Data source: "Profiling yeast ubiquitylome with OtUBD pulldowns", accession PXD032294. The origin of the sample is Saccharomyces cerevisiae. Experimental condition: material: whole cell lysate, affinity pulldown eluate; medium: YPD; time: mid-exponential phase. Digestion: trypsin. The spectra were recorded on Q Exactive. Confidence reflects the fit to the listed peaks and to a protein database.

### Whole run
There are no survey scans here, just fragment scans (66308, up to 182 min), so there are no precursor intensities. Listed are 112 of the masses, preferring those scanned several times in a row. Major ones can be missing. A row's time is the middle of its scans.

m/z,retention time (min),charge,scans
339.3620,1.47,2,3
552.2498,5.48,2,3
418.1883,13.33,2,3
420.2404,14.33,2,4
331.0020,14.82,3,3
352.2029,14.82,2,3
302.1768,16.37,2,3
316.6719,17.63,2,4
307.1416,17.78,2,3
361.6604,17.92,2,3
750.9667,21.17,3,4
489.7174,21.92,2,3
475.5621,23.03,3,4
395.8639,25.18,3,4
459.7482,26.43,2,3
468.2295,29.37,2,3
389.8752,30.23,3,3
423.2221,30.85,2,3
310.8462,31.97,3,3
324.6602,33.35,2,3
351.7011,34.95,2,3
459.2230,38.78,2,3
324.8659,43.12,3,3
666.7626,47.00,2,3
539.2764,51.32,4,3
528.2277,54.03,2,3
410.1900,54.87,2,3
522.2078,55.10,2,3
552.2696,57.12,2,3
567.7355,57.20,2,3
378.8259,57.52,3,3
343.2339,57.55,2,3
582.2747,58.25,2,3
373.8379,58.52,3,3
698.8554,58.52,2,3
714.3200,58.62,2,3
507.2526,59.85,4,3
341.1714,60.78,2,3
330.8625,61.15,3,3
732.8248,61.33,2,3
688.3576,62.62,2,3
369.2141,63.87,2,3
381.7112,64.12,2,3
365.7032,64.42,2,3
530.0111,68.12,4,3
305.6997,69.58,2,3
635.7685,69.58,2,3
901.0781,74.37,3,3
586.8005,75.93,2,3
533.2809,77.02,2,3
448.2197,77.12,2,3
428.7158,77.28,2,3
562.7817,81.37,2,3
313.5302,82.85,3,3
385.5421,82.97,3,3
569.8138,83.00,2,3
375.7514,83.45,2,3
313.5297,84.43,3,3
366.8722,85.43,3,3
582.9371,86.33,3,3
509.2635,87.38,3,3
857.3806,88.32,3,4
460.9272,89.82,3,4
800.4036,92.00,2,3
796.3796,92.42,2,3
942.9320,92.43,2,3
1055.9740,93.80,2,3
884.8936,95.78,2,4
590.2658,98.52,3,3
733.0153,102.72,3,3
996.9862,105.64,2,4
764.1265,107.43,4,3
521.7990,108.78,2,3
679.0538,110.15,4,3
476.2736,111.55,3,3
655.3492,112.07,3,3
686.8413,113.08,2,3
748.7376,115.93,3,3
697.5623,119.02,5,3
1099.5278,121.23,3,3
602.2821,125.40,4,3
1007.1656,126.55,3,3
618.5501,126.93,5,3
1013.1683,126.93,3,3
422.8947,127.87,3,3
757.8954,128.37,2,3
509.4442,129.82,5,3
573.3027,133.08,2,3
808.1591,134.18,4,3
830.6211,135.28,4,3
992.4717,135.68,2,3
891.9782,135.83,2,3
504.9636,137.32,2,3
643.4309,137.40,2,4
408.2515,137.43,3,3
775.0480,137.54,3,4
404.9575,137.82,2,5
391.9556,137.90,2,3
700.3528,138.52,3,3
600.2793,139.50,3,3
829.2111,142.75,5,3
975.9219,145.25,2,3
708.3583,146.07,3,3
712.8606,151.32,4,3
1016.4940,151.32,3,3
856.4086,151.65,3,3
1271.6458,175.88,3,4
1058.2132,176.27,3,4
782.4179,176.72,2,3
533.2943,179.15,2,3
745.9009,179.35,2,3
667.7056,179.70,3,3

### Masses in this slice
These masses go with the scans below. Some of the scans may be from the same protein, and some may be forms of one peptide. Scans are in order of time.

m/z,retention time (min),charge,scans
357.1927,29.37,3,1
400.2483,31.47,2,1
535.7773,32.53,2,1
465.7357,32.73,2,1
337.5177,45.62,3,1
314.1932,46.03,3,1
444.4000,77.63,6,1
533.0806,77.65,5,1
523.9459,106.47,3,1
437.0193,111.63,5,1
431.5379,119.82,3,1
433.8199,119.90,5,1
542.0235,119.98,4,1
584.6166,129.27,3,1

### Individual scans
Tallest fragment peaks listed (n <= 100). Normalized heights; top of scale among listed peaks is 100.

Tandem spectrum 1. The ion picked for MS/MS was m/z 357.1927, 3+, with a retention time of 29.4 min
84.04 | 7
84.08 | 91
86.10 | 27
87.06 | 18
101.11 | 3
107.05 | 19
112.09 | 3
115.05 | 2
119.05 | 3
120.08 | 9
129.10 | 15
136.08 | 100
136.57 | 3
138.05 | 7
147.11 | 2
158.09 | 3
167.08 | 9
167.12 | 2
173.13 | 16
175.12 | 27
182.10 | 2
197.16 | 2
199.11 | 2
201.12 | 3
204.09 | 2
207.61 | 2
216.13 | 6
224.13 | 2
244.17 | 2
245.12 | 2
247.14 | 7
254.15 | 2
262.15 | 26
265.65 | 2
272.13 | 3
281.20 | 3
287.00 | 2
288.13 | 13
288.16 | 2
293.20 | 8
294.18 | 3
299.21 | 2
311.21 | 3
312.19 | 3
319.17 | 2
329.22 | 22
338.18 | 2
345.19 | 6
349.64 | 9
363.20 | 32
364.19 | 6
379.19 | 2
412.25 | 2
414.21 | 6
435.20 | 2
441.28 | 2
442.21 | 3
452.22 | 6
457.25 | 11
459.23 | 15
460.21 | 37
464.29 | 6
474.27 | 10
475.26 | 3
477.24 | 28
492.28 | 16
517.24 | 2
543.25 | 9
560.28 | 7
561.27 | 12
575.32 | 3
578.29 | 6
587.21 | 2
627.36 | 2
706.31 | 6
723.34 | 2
What it could be:
#1 KSLYTNTSR [99%]
From: Large ribosomal subunit protein uL3 (RPL3, P14126)
Explained peaks: 84.08: Imm-K-NH3, 86.10: Imm-L/I, 87.06: Imm-N, 101.11: a(1), 112.09: Imm-R-NH3, 136.08: Imm-Y, 158.09: y(1)-NH3, 173.13: int SL-CO, 175.12: y(1), 182.10: y(3) 2+, 199.11: b(2)-NH3, 201.12: int SL, 216.13: b(2), 245.12: y(2)-NH3, 262.15: y(2), 288.16: b(5)-H2O 2+, 311.21: b(3)-H2O, 312.19: b(3)-NH3, 329.22: b(3), 345.19: y(3)-H2O, 363.20: y(3), 459.23: y(4)-H2O, 460.21: y(4)-NH3, 464.29: a(4), 474.27: b(4)-H2O, 477.24: y(4), 492.28: b(4), 560.28: y(5)-H2O, 561.27: y(5)-NH3, 575.32: b(5)-H2O, 578.29: y(5), 723.34: y(6)-H2O

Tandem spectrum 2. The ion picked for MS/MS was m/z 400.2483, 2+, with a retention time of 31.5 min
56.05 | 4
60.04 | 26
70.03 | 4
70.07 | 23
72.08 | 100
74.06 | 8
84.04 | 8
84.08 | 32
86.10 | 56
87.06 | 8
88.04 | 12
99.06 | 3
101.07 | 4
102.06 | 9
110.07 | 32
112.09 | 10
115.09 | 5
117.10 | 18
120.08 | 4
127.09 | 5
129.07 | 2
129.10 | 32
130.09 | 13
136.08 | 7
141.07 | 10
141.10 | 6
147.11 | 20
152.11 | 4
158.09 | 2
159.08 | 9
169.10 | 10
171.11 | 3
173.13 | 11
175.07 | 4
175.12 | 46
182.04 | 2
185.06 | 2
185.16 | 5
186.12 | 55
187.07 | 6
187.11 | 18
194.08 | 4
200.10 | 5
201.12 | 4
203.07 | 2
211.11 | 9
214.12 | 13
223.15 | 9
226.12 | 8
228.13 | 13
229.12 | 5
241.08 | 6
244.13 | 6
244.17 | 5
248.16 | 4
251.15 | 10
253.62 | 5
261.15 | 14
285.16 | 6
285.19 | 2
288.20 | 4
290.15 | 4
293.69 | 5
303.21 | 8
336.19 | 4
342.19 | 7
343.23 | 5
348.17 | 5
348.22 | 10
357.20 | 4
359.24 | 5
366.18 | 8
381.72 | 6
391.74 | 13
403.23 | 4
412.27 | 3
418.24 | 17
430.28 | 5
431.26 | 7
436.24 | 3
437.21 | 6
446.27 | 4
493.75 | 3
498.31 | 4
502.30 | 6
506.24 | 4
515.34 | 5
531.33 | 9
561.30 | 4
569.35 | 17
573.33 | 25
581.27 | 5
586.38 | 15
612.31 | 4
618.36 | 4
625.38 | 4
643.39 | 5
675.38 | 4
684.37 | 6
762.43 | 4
What it could be:
#1 NVAALRR [90%]
From: Ubiquitin domain-containing protein DSK2 (DSK2, P48510)
Explained peaks: 72.08: Imm-V, 86.10: Imm-L/I, 87.06: a(1), 112.09: Imm-R-NH3, 158.09: y(1)-NH3, 175.12: y(1), 186.12: a(2), 214.12: b(2), 285.16: b(3), 293.69: y(5) 2+, 343.23: y(6) 2+, 391.74: prec-NH3 2+, 412.27: int AALR, 498.31: y(4)-NH3, 515.34: y(4), 569.35: y(5)-NH3, 586.38: y(5), 625.38: b(6)

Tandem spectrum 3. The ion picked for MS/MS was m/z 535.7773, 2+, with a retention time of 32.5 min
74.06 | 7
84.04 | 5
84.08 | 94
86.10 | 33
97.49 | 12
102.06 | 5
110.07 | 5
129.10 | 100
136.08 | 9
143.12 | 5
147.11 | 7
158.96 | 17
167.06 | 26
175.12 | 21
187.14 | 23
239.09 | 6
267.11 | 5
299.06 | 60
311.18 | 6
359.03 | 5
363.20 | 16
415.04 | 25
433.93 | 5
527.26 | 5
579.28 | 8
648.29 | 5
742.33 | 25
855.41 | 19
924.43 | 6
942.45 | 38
Compared with scan 1, the neutral mass is about 0.98 Da heavier. Recurring here: that scan's y(1) and y(3). Moved by the same mass: that scan's y(5) to 579.28.
What it could be:
#1 KSLYTN(deam)TSR [98%]
From: Large ribosomal subunit protein uL3 (RPL3, P14126)
Explained peaks: 74.06: Imm-T, 84.08: Imm-K-NH3, 86.10: Imm-L/I, 136.08: Imm-Y, 175.12: y(1), 363.20: y(3), 527.26: prec-NH3 2+, 579.28: y(5), 742.33: y(6), 855.41: y(7), 924.43: y(8)-H2O, 942.45: y(8)

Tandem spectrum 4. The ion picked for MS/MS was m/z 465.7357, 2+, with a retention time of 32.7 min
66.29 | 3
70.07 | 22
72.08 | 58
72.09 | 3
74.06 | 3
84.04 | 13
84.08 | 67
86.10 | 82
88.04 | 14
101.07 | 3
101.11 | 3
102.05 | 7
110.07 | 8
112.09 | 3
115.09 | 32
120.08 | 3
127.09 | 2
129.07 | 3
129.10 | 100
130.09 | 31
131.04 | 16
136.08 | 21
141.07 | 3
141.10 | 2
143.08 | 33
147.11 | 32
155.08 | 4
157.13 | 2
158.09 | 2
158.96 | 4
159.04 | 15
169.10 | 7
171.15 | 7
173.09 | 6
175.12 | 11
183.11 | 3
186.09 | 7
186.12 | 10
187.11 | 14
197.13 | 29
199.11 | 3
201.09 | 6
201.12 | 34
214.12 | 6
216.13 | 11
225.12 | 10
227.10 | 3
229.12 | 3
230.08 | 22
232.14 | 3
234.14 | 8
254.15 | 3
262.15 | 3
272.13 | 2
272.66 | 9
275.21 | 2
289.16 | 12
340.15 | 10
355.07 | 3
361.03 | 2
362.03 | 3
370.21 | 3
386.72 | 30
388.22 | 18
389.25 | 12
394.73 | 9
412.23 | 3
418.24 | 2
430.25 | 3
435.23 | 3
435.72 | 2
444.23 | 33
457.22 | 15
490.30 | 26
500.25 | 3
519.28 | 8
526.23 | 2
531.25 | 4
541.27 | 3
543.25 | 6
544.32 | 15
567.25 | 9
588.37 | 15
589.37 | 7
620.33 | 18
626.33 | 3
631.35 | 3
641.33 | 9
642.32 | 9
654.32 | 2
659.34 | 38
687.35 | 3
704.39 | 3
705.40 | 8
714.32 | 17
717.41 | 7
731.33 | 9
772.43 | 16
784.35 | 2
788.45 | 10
What it could be:
#1 (carb)-DLDRPGSK [90%]
From: Large ribosomal subunit protein uL3 (RPL3, P14126)
Explained peaks: 70.07: Imm-P, 84.08: Imm-K-NH3, 86.10: Imm-L/I, 88.04: Imm-D, 101.11: Imm-K, 112.09: Imm-R-NH3, 129.10: y(1)-H2O, 130.09: y(1)-NH3, 131.04: a(1), 147.11: y(1), 159.04: b(1), 216.13: y(2)-H2O, 234.14: y(2), 272.66: y(5) 2+, 370.21: y(4)-H2O, 386.72: y(7) 2+, 388.22: y(4), 457.22: prec-NH3 2+, 526.23: b(4)-NH3, 543.25: b(4), 544.32: y(5), 641.33: y(6)-H2O, 642.32: y(6)-NH3, 659.34: y(6), 772.43: y(7), 784.35: b(7)

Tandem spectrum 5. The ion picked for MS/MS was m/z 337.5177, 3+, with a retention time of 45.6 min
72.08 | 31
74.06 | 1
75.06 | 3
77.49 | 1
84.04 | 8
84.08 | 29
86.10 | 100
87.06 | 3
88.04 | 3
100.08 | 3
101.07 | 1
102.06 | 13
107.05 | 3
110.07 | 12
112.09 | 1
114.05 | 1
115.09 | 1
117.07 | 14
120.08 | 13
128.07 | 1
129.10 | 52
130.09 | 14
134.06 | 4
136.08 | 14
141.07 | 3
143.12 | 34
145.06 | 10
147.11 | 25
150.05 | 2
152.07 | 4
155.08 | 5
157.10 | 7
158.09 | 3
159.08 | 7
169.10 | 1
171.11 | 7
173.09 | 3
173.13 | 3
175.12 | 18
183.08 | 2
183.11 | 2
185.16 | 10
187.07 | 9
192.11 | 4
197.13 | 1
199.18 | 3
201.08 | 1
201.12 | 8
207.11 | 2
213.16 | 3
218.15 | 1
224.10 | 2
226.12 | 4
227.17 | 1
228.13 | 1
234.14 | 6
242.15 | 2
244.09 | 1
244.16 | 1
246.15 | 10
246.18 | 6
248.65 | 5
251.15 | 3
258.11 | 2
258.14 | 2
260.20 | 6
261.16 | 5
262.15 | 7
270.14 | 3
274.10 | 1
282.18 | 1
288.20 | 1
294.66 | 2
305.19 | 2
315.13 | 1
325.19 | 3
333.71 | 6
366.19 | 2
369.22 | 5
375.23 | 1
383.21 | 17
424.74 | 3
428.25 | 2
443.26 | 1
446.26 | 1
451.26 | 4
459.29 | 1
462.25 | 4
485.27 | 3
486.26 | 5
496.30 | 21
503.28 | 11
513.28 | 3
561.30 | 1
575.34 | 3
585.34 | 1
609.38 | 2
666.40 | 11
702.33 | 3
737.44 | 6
What it could be:
#1 SGEAGILHAR [99%]
From: Actin-regulating kinase PRK1 (PRK1, P40494)
Explained peaks: 84.04: Imm-E-H2O, 86.10: Imm-L/I, 102.06: Imm-E, 110.07: Imm-H, 112.09: Imm-R-NH3, 117.07: a(2), 145.06: b(2), 158.09: y(1)-NH3, 175.12: y(1), 192.11: y(3) 2+, 246.15: y(2), 248.65: y(4) 2+, 258.11: int GEA, 274.10: b(3), 305.19: y(5) 2+, 315.13: int GEAG, 333.71: y(6) 2+, 366.19: y(3)-NH3, 369.22: y(7) 2+, 383.21: y(3), 424.74: y(8)-H2O 2+, 462.25: y(9) 2+, 496.30: y(4), 609.38: y(5), 666.40: y(6), 737.44: y(7)

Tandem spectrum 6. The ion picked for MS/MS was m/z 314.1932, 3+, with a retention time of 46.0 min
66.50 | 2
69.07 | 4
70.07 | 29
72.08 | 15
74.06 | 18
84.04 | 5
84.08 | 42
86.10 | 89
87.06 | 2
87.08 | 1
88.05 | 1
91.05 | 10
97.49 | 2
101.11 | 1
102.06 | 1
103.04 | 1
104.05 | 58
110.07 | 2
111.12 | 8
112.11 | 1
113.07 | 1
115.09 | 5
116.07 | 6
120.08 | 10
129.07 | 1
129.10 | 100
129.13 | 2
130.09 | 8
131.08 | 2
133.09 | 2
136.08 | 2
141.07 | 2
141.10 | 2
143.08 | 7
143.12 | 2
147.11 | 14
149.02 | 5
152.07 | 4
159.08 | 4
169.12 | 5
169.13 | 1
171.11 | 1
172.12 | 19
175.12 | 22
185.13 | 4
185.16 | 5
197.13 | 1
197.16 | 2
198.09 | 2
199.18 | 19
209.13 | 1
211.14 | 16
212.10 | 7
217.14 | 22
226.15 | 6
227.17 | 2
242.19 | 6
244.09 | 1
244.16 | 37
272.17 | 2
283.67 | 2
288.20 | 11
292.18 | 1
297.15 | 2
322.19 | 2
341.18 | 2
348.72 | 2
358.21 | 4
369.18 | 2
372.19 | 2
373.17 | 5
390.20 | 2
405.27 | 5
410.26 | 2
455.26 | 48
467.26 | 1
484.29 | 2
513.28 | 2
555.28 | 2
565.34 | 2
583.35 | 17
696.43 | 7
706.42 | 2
What it could be:
#1 MLLKPNPK [99%]
From: Acyl-CoA desaturase 1 (OLE1, P21147)
Explained peaks: 70.07: Imm-P, 74.06: y(1) 2+, 84.08: Imm-K-NH3, 86.10: Imm-L/I, 87.06: Imm-N, 101.11: Imm-K, 104.05: Imm-M, 129.10: y(1)-H2O, 130.09: y(1)-NH3, 147.11: y(1), 199.18: int LL-CO, 212.10: int PN, 217.14: a(2), 226.15: y(2)-H2O, 227.17: int LL, 242.19: int LK, 244.16: y(2), 283.67: b(5)-NH3 2+, 292.18: b(5) 2+, 341.18: y(3)-NH3, 348.72: y(6) 2+, 358.21: b(3), 405.27: y(7) 2+, 455.26: y(4), 565.34: b(5)-H2O, 583.35: b(5), 696.43: y(6)

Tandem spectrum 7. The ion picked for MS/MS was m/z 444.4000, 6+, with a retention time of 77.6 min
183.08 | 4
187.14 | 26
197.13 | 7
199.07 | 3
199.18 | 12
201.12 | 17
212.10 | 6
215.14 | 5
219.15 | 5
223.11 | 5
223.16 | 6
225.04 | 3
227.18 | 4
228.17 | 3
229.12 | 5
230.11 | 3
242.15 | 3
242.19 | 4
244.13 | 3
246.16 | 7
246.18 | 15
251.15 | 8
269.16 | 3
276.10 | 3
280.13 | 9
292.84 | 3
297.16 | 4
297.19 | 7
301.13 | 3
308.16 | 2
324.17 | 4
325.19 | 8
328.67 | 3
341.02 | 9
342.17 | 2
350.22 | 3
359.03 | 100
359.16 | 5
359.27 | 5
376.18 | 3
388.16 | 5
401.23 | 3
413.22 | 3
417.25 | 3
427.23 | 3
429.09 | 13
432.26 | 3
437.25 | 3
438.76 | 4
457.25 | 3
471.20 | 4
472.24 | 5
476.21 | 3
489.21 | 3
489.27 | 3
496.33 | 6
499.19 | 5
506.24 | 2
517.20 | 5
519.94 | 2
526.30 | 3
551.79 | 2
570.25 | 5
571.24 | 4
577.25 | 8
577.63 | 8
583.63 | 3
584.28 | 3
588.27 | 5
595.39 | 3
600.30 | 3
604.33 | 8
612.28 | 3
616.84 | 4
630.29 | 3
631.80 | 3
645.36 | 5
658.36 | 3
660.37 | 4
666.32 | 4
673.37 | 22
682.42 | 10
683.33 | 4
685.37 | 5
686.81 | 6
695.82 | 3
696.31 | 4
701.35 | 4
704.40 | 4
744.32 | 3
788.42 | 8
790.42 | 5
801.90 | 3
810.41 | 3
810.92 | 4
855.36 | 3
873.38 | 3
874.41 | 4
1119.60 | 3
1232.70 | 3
What it could be:
#1 ILKDDQTVESYHIQDGHSVHLVK [99%]
From: Ubiquitin domain-containing protein DSK2 (DSK2, P48510)
Explained peaks: 199.18: a(2), 227.18: b(2), 228.17: y(2)-H2O, 246.18: y(2), 292.84: y(8) 3+, 359.27: y(3), 401.23: y(7)-H2O 2+, 438.76: y(8) 2+, 457.25: b(8) 2+, 496.33: y(4), 551.79: y(10)-NH3 2+, 583.63: y(15) 3+, 595.39: y(5), 616.84: y(11) 2+, 682.42: y(6), 685.37: y(12) 2+, 801.90: y(14)-NH3 2+, 810.41: y(14) 2+, 810.92: y(14) 2+ isotope, 1119.60: y(10), 1232.70: y(11)

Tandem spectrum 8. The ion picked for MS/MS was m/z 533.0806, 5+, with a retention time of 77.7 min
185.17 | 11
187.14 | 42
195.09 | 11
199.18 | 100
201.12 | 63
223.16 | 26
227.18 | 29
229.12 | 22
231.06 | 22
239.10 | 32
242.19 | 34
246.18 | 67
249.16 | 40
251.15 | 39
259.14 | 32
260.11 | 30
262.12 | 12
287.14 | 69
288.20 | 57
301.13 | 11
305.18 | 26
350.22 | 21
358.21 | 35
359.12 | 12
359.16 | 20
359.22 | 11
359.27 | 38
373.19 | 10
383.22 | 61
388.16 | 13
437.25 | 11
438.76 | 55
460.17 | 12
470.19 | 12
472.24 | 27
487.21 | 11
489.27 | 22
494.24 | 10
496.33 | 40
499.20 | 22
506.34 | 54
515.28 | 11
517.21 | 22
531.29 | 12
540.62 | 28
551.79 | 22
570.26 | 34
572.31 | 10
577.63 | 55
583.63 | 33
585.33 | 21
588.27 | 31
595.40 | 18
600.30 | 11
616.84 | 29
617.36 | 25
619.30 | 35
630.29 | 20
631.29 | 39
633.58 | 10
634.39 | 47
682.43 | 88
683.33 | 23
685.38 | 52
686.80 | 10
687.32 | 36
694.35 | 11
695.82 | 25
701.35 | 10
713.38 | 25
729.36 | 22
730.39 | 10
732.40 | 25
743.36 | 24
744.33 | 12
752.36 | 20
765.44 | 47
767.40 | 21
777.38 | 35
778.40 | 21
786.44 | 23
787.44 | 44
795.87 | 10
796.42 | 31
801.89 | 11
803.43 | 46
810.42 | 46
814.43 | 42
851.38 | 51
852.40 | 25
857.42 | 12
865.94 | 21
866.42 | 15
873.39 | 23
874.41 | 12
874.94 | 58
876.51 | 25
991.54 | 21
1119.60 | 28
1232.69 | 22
The same neutral mass as scan 7, at another charge and at about the same time. Recurring here: scan 7's y(6), y(8) 2+, y(10), y(11), y(11) 2+, y(12) 2+, y(14) 2+ and y(15) 3+.
What it could be:
#1 ILKDDQTVESYHIQDGHSVHLVK [99%]
From: Ubiquitin domain-containing protein DSK2 (DSK2, P48510)
Explained peaks: 199.18: a(2), 227.18: b(2), 246.18: y(2), 350.22: int VHL, 359.12: int DDQ, 359.16: int KDD, 359.27: y(3), 388.16: int SYH, 437.25: int SVHL, 438.76: y(8) 2+, 460.17: int DDQT, 472.24: int LKDD, 487.21: int KDDQ, 496.33: y(4), 517.21: int ESYH, 540.62: y(14) 3+, 551.79: y(10)-NH3 2+, 583.63: y(15) 3+, 585.33: b(5), 595.40: y(5), 616.84: y(11) 2+, 682.43: y(6), 685.38: y(12) 2+, 713.38: b(6), 786.44: a(7), 796.42: b(7)-H2O, 810.42: y(14) 2+, 814.43: b(7), 865.94: y(15)-H2O 2+, 866.42: y(15)-NH3 2+, 874.94: y(15) 2+, 876.51: y(8), 991.54: y(9), 1119.60: y(10), 1232.69: y(11)

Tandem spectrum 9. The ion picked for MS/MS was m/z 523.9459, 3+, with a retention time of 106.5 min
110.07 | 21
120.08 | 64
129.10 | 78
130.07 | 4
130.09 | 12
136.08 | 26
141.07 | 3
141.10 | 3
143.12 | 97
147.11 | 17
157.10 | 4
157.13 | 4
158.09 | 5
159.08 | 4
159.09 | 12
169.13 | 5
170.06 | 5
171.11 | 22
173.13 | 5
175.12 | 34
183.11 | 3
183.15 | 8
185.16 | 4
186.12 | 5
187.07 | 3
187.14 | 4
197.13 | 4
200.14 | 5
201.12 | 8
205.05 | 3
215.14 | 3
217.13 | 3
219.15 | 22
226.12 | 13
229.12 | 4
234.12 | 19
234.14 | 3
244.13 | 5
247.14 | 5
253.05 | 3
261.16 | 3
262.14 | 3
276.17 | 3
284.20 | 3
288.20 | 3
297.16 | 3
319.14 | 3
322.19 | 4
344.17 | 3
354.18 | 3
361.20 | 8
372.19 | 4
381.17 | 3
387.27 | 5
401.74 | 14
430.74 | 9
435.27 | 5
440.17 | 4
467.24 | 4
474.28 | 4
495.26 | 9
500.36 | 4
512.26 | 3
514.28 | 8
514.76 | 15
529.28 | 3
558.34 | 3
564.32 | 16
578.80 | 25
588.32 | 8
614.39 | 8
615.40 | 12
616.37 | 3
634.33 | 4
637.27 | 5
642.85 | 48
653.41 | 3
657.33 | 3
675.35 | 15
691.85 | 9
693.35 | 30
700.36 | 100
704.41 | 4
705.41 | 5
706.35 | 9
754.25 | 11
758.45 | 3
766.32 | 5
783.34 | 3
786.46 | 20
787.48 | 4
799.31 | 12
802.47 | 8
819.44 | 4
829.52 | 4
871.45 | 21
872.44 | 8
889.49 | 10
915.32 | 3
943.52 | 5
What it could be:
#1 GLDKERPWNIWR [99%]
From: Sedoheptulose 1,7-bisphosphatase (SHB17, P36136)
Explained peaks: 143.12: a(2), 158.09: y(1)-NH3, 159.09: Imm-W, 171.11: b(2), 175.12: y(1), 344.17: y(2)-NH3, 361.20: y(2), 467.24: y(10) 3+, 474.28: y(3), 514.28: y(7) 2+, 578.80: y(8) 2+, 588.32: y(4), 634.33: y(9)-NH3 2+, 642.85: y(9) 2+, 691.85: y(10)-NH3 2+, 700.36: y(10) 2+, 871.45: y(6)

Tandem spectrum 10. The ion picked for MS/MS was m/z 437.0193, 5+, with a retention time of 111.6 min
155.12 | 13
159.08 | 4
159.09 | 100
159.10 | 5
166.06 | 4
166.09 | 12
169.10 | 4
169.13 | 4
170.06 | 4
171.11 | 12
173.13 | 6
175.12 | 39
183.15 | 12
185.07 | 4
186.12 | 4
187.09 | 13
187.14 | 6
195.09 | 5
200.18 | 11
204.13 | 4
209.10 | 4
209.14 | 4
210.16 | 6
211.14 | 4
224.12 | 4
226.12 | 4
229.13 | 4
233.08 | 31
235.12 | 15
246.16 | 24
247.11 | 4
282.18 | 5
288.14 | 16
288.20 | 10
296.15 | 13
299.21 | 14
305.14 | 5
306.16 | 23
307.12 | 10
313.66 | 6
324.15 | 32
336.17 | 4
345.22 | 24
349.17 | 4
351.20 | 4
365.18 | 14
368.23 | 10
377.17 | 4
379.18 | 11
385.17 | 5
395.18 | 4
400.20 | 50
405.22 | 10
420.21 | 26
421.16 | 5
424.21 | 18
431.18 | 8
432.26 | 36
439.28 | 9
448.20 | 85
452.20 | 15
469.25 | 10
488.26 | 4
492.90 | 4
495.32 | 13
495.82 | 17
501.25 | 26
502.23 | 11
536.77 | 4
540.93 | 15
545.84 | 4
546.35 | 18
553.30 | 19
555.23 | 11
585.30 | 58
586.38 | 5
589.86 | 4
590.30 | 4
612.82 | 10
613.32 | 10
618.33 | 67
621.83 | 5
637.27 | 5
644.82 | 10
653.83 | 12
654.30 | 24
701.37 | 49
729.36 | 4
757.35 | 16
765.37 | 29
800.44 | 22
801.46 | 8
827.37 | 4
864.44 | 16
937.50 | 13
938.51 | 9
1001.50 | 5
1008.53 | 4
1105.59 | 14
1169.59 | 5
What it could be:
#1 KVAC(mmts)IGAWHPAHVM(ox)WSVAR [99%]
From: Large ribosomal subunit protein uL3 (RPL3, P14126)
Explained peaks: 159.09: Imm-W, 169.10: int PA, 171.11: int VA, 175.12: y(1), 200.18: a(2), 209.10: int AH, 210.16: b(2)-H2O, 211.14: b(2)-NH3, 229.13: y(2)-NH3, 235.12: int HP, 246.16: y(2), 247.11: int VM(ox), 282.18: b(3)-NH3, 296.15: int WH-CO, 299.21: b(3), 306.16: int HPA, 324.15: int WH, 336.17: b(7)-H2O 2+, 345.22: y(3), 395.18: int AWH, 405.22: int PAHV, 420.21: a(4), 421.16: int M(ox)WS, 424.21: y(7)-NH3 2+, 431.18: b(4)-NH3, 432.26: y(4), 448.20: b(4), 452.20: int GAWH, 469.25: y(8)-CH4SO 2+, 501.25: y(8) 2+, 536.77: y(9) 2+, 540.93: y(14) 3+, 553.30: y(10)-CH4SO 2+, 585.30: y(10) 2+, 618.33: y(5), 621.83: y(11)-CH4SO 2+, 644.82: y(11)-H2O 2+, 653.83: y(11) 2+, 701.37: y(6)-CH4SO, 765.37: y(6), 800.44: y(7)-CH4SO, 864.44: y(7), 937.50: y(8)-CH4SO, 1001.50: y(8), 1008.53: y(9)-CH4SO, 1105.59: y(10)-CH4SO, 1169.59: y(10)

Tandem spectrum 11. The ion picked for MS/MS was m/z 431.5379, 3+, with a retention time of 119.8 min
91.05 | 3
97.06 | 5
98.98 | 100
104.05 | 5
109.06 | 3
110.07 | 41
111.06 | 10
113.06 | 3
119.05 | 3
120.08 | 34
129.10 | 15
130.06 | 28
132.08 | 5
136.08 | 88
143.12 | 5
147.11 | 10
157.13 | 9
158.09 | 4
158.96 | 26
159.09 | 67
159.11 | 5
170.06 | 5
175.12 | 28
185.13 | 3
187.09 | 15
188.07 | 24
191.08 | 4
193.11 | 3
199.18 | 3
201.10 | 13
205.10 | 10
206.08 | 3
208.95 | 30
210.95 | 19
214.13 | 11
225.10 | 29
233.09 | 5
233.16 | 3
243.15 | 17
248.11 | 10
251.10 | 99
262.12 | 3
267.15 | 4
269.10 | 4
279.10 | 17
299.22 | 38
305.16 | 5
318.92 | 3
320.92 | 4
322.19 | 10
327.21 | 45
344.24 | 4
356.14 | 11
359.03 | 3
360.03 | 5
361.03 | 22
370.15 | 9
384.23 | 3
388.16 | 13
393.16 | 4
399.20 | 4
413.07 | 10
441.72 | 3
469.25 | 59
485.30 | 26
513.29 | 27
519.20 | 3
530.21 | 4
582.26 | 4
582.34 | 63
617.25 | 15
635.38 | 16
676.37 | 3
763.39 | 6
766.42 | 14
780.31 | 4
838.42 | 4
What it could be:
#1 RGLWYSHMGW [99%]
From: Acyl-CoA desaturase 1 (OLE1, P21147)
Explained peaks: 104.05: Imm-M, 110.07: Imm-H, 136.08: Imm-Y, 159.09: Imm-W, 187.09: y(1)-H2O, 205.10: y(1), 214.13: b(2), 262.12: y(2), 299.22: a(3), 327.21: b(3), 356.14: int SHM, 370.15: int YSH-H2O, 388.16: int YSH, 393.16: y(3), 441.72: b(7)-H2O 2+, 485.30: a(4), 513.29: b(4), 519.20: int YSHM, 530.21: y(4), 617.25: y(5), 763.39: b(6), 780.31: y(6)

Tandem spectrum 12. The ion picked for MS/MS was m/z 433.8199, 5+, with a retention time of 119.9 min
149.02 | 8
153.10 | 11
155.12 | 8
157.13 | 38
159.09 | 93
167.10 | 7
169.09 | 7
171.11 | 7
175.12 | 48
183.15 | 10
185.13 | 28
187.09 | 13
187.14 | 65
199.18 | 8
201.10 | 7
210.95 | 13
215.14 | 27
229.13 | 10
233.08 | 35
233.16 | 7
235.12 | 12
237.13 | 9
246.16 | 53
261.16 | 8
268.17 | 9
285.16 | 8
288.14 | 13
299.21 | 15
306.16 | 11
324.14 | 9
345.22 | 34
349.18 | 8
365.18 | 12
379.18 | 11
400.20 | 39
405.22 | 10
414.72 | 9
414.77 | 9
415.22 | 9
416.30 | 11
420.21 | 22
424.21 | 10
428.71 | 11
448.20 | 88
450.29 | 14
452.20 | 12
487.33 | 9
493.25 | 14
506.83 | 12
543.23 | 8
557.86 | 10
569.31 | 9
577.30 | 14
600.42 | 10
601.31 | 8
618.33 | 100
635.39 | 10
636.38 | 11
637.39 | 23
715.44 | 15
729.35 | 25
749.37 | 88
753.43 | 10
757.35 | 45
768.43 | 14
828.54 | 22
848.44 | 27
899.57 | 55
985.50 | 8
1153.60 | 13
Relative to scan 10, this peptide measures about 16.00 Da lighter. Shared peaks include scan 10's b(3), b(4), y(1), y(2), y(3) and y(5). Shifted by that mass, divided by the ion's charge: scan 10's y(6) to 749.37, y(7) to 848.44, y(8) to 985.50, y(8) 2+ to 493.25, y(10) to 1153.60.
What it could be:
#1 KVAC(mmts)IGAWHPAHVMWSVAR [99%]
From: Large ribosomal subunit protein uL3 (RPL3, P14126)
Explained peaks: 159.09: Imm-W, 171.11: int VA, 175.12: y(1), 229.13: y(2)-NH3, 235.12: int HP, 237.13: int HV, 246.16: y(2), 299.21: b(3), 306.16: int HPA, 324.14: int WH, 345.22: y(3), 405.22: int PAHV, 420.21: a(4), 448.20: b(4), 452.20: int GAWH, 493.25: y(8) 2+, 577.30: y(10) 2+, 601.31: y(5)-NH3, 618.33: y(5), 749.37: y(6), 848.44: y(7), 985.50: y(8), 1153.60: y(10)

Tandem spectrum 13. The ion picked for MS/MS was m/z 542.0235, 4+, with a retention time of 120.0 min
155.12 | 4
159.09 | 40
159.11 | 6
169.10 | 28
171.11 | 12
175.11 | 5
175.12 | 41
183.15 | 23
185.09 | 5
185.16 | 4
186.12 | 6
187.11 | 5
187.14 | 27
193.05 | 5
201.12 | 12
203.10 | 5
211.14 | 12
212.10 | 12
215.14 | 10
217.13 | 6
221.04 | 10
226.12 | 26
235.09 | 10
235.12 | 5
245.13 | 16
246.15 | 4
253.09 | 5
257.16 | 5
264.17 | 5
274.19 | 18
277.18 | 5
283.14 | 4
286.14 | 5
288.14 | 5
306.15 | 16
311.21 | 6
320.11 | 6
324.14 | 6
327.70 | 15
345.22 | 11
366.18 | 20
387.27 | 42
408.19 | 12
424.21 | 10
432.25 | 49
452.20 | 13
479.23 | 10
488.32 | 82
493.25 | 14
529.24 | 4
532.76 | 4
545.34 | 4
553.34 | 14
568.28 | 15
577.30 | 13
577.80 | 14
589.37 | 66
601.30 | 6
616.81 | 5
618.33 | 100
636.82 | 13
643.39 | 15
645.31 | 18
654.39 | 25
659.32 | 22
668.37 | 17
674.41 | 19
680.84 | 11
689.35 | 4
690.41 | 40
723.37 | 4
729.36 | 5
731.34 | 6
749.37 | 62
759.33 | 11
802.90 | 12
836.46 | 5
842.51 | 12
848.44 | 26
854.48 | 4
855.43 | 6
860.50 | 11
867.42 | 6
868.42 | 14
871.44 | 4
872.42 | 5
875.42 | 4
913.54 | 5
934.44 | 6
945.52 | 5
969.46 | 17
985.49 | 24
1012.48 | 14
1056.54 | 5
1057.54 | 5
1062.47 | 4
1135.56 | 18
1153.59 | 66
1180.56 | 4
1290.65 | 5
Same neutral mass as scan 12, at another charge and at about the same time. Shared peaks include scan 12's y(3), y(5), y(6), y(7), y(8), y(8) 2+, y(10) and y(10) 2+.
What it could be:
#1 KVAC(mmts)IGAWHPAHVMWSVAR [99%]
From: Large ribosomal subunit protein uL3 (RPL3, P14126)
Explained peaks: 159.09: Imm-W, 175.12: y(1), 211.14: b(2)-NH3, 246.15: y(2), 306.15: int HPA, 320.11: int VAC(mmts), 345.22: y(3), 432.25: y(4), 452.20: int GAWH, 493.25: y(8) 2+, 577.30: y(10) 2+, 577.80: y(10) 2+ isotope, 618.33: y(5), 636.82: y(11)-H2O 2+, 659.32: b(12) 2+, 689.35: b(7), 749.37: y(6), 802.90: y(14) 2+, 848.44: y(7), 867.42: b(15) 2+, 875.42: b(8), 969.46: y(17) 2+, 985.49: y(8), 1012.48: b(9), 1056.54: y(9), 1057.54: y(9) isotope, 1153.59: y(10), 1180.56: b(11), 1290.65: y(11)
Apparently also in the isolation window: IDHYKPFYAPAGLTTTLVR/4 at m/z 541.55, with 274.19: y(2), 366.18: b(3), 387.27: y(3), 488.32: y(4), 529.24: b(4), 589.37: y(5), 690.41: y(6)

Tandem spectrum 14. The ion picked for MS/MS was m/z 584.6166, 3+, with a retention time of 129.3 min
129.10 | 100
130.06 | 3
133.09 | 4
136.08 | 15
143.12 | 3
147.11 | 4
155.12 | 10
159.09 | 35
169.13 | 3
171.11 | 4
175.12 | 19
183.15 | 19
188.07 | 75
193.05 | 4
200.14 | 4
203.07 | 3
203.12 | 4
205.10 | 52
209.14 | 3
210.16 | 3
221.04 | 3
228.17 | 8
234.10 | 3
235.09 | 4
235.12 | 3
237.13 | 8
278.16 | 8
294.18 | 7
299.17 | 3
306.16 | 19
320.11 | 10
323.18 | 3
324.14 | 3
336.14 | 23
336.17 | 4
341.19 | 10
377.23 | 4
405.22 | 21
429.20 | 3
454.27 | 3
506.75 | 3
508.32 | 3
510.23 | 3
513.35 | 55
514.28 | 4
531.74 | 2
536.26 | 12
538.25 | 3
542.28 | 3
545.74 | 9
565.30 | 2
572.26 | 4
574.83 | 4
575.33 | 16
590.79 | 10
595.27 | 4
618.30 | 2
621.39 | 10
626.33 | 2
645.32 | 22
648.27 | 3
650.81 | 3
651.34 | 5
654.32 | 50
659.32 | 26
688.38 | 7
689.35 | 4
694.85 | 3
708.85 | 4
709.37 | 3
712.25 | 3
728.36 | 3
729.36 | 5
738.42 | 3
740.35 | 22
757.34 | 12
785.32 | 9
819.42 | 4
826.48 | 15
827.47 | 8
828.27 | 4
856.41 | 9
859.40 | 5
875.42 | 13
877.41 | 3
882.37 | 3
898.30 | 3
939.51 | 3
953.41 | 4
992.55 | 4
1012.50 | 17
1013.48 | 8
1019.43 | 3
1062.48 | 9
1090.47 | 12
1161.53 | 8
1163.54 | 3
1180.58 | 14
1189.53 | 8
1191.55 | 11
Against scan 12, this peptide measures about 413.24 Da lighter. Shifted by that mass: that scan's y(5) to 205.10 (y(1) here), y(6) to 336.14 (y(2) here), y(8) to 572.26 (y(4) here), y(10) to 740.35 (y(6) here).
What it could be:
#1 KVAC(mmts)IGAWHPAHVMW [99%]
From: Large ribosomal subunit protein uL3 (RPL3, P14126)
Explained peaks: 159.09: Imm-W, 205.10: y(1), 210.16: b(2)-H2O, 228.17: b(2), 306.16: int HPA, 320.11: int VAC(mmts), 336.14: y(2), 336.17: b(7)-H2O 2+, 405.22: int PAHV, 429.20: b(8)-H2O 2+, 506.75: b(9) 2+, 536.26: int PAHVM, 572.26: y(4), 590.79: b(11) 2+, 618.30: b(6), 650.81: b(12)-NH3 2+, 659.32: b(12) 2+, 689.35: b(7), 708.85: b(13) 2+, 740.35: y(6), 875.42: b(8), 877.41: y(7), 1012.50: b(9), 1163.54: b(11)-NH3, 1180.58: b(11), 1191.55: y(10)

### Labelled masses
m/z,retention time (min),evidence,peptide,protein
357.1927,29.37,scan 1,KSLYTNTSR,RPL3
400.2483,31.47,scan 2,NVAALRR,DSK2
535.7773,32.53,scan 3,KSLYTN(deam)TSR,RPL3
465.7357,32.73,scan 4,(carb)-DLDRPGSK,RPL3
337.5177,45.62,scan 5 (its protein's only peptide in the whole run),SGEAGILHAR,PRK1 (rests on one peptide)
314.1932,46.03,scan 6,MLLKPNPK,OLE1
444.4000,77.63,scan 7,ILKDDQTVESYHIQDGHSVHLVK,DSK2
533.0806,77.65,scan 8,ILKDDQTVESYHIQDGHSVHLVK,DSK2
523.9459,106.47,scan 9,GLDKERPWNIWR,SHB17
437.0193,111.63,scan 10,KVAC(mmts)IGAWHPAHVM(ox)WSVAR,RPL3
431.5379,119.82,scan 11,RGLWYSHMGW,OLE1
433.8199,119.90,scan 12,KVAC(mmts)IGAWHPAHVMWSVAR,RPL3
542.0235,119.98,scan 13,KVAC(mmts)IGAWHPAHVMWSVAR,RPL3
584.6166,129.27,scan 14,KVAC(mmts)IGAWHPAHVMW,RPL3

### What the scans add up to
- Scans 1, 3, 4, 10, 12, 13 and 14: 4 peptides of Large ribosomal subunit protein uL3 (RPL3, P14126). These scans cover residues 59-66, 248-266 and 340-348 of its 387 residues.
- Scans 2, 7 and 8: 2 peptides of Ubiquitin domain-containing protein DSK2 (DSK2, P48510). These scans cover residues 50-72 and 350-356 of its 373 residues.
- Scans 6 and 11: 2 peptides of Acyl-CoA desaturase 1 (OLE1, P21147). These scans cover residues 216-233 of its 510 residues.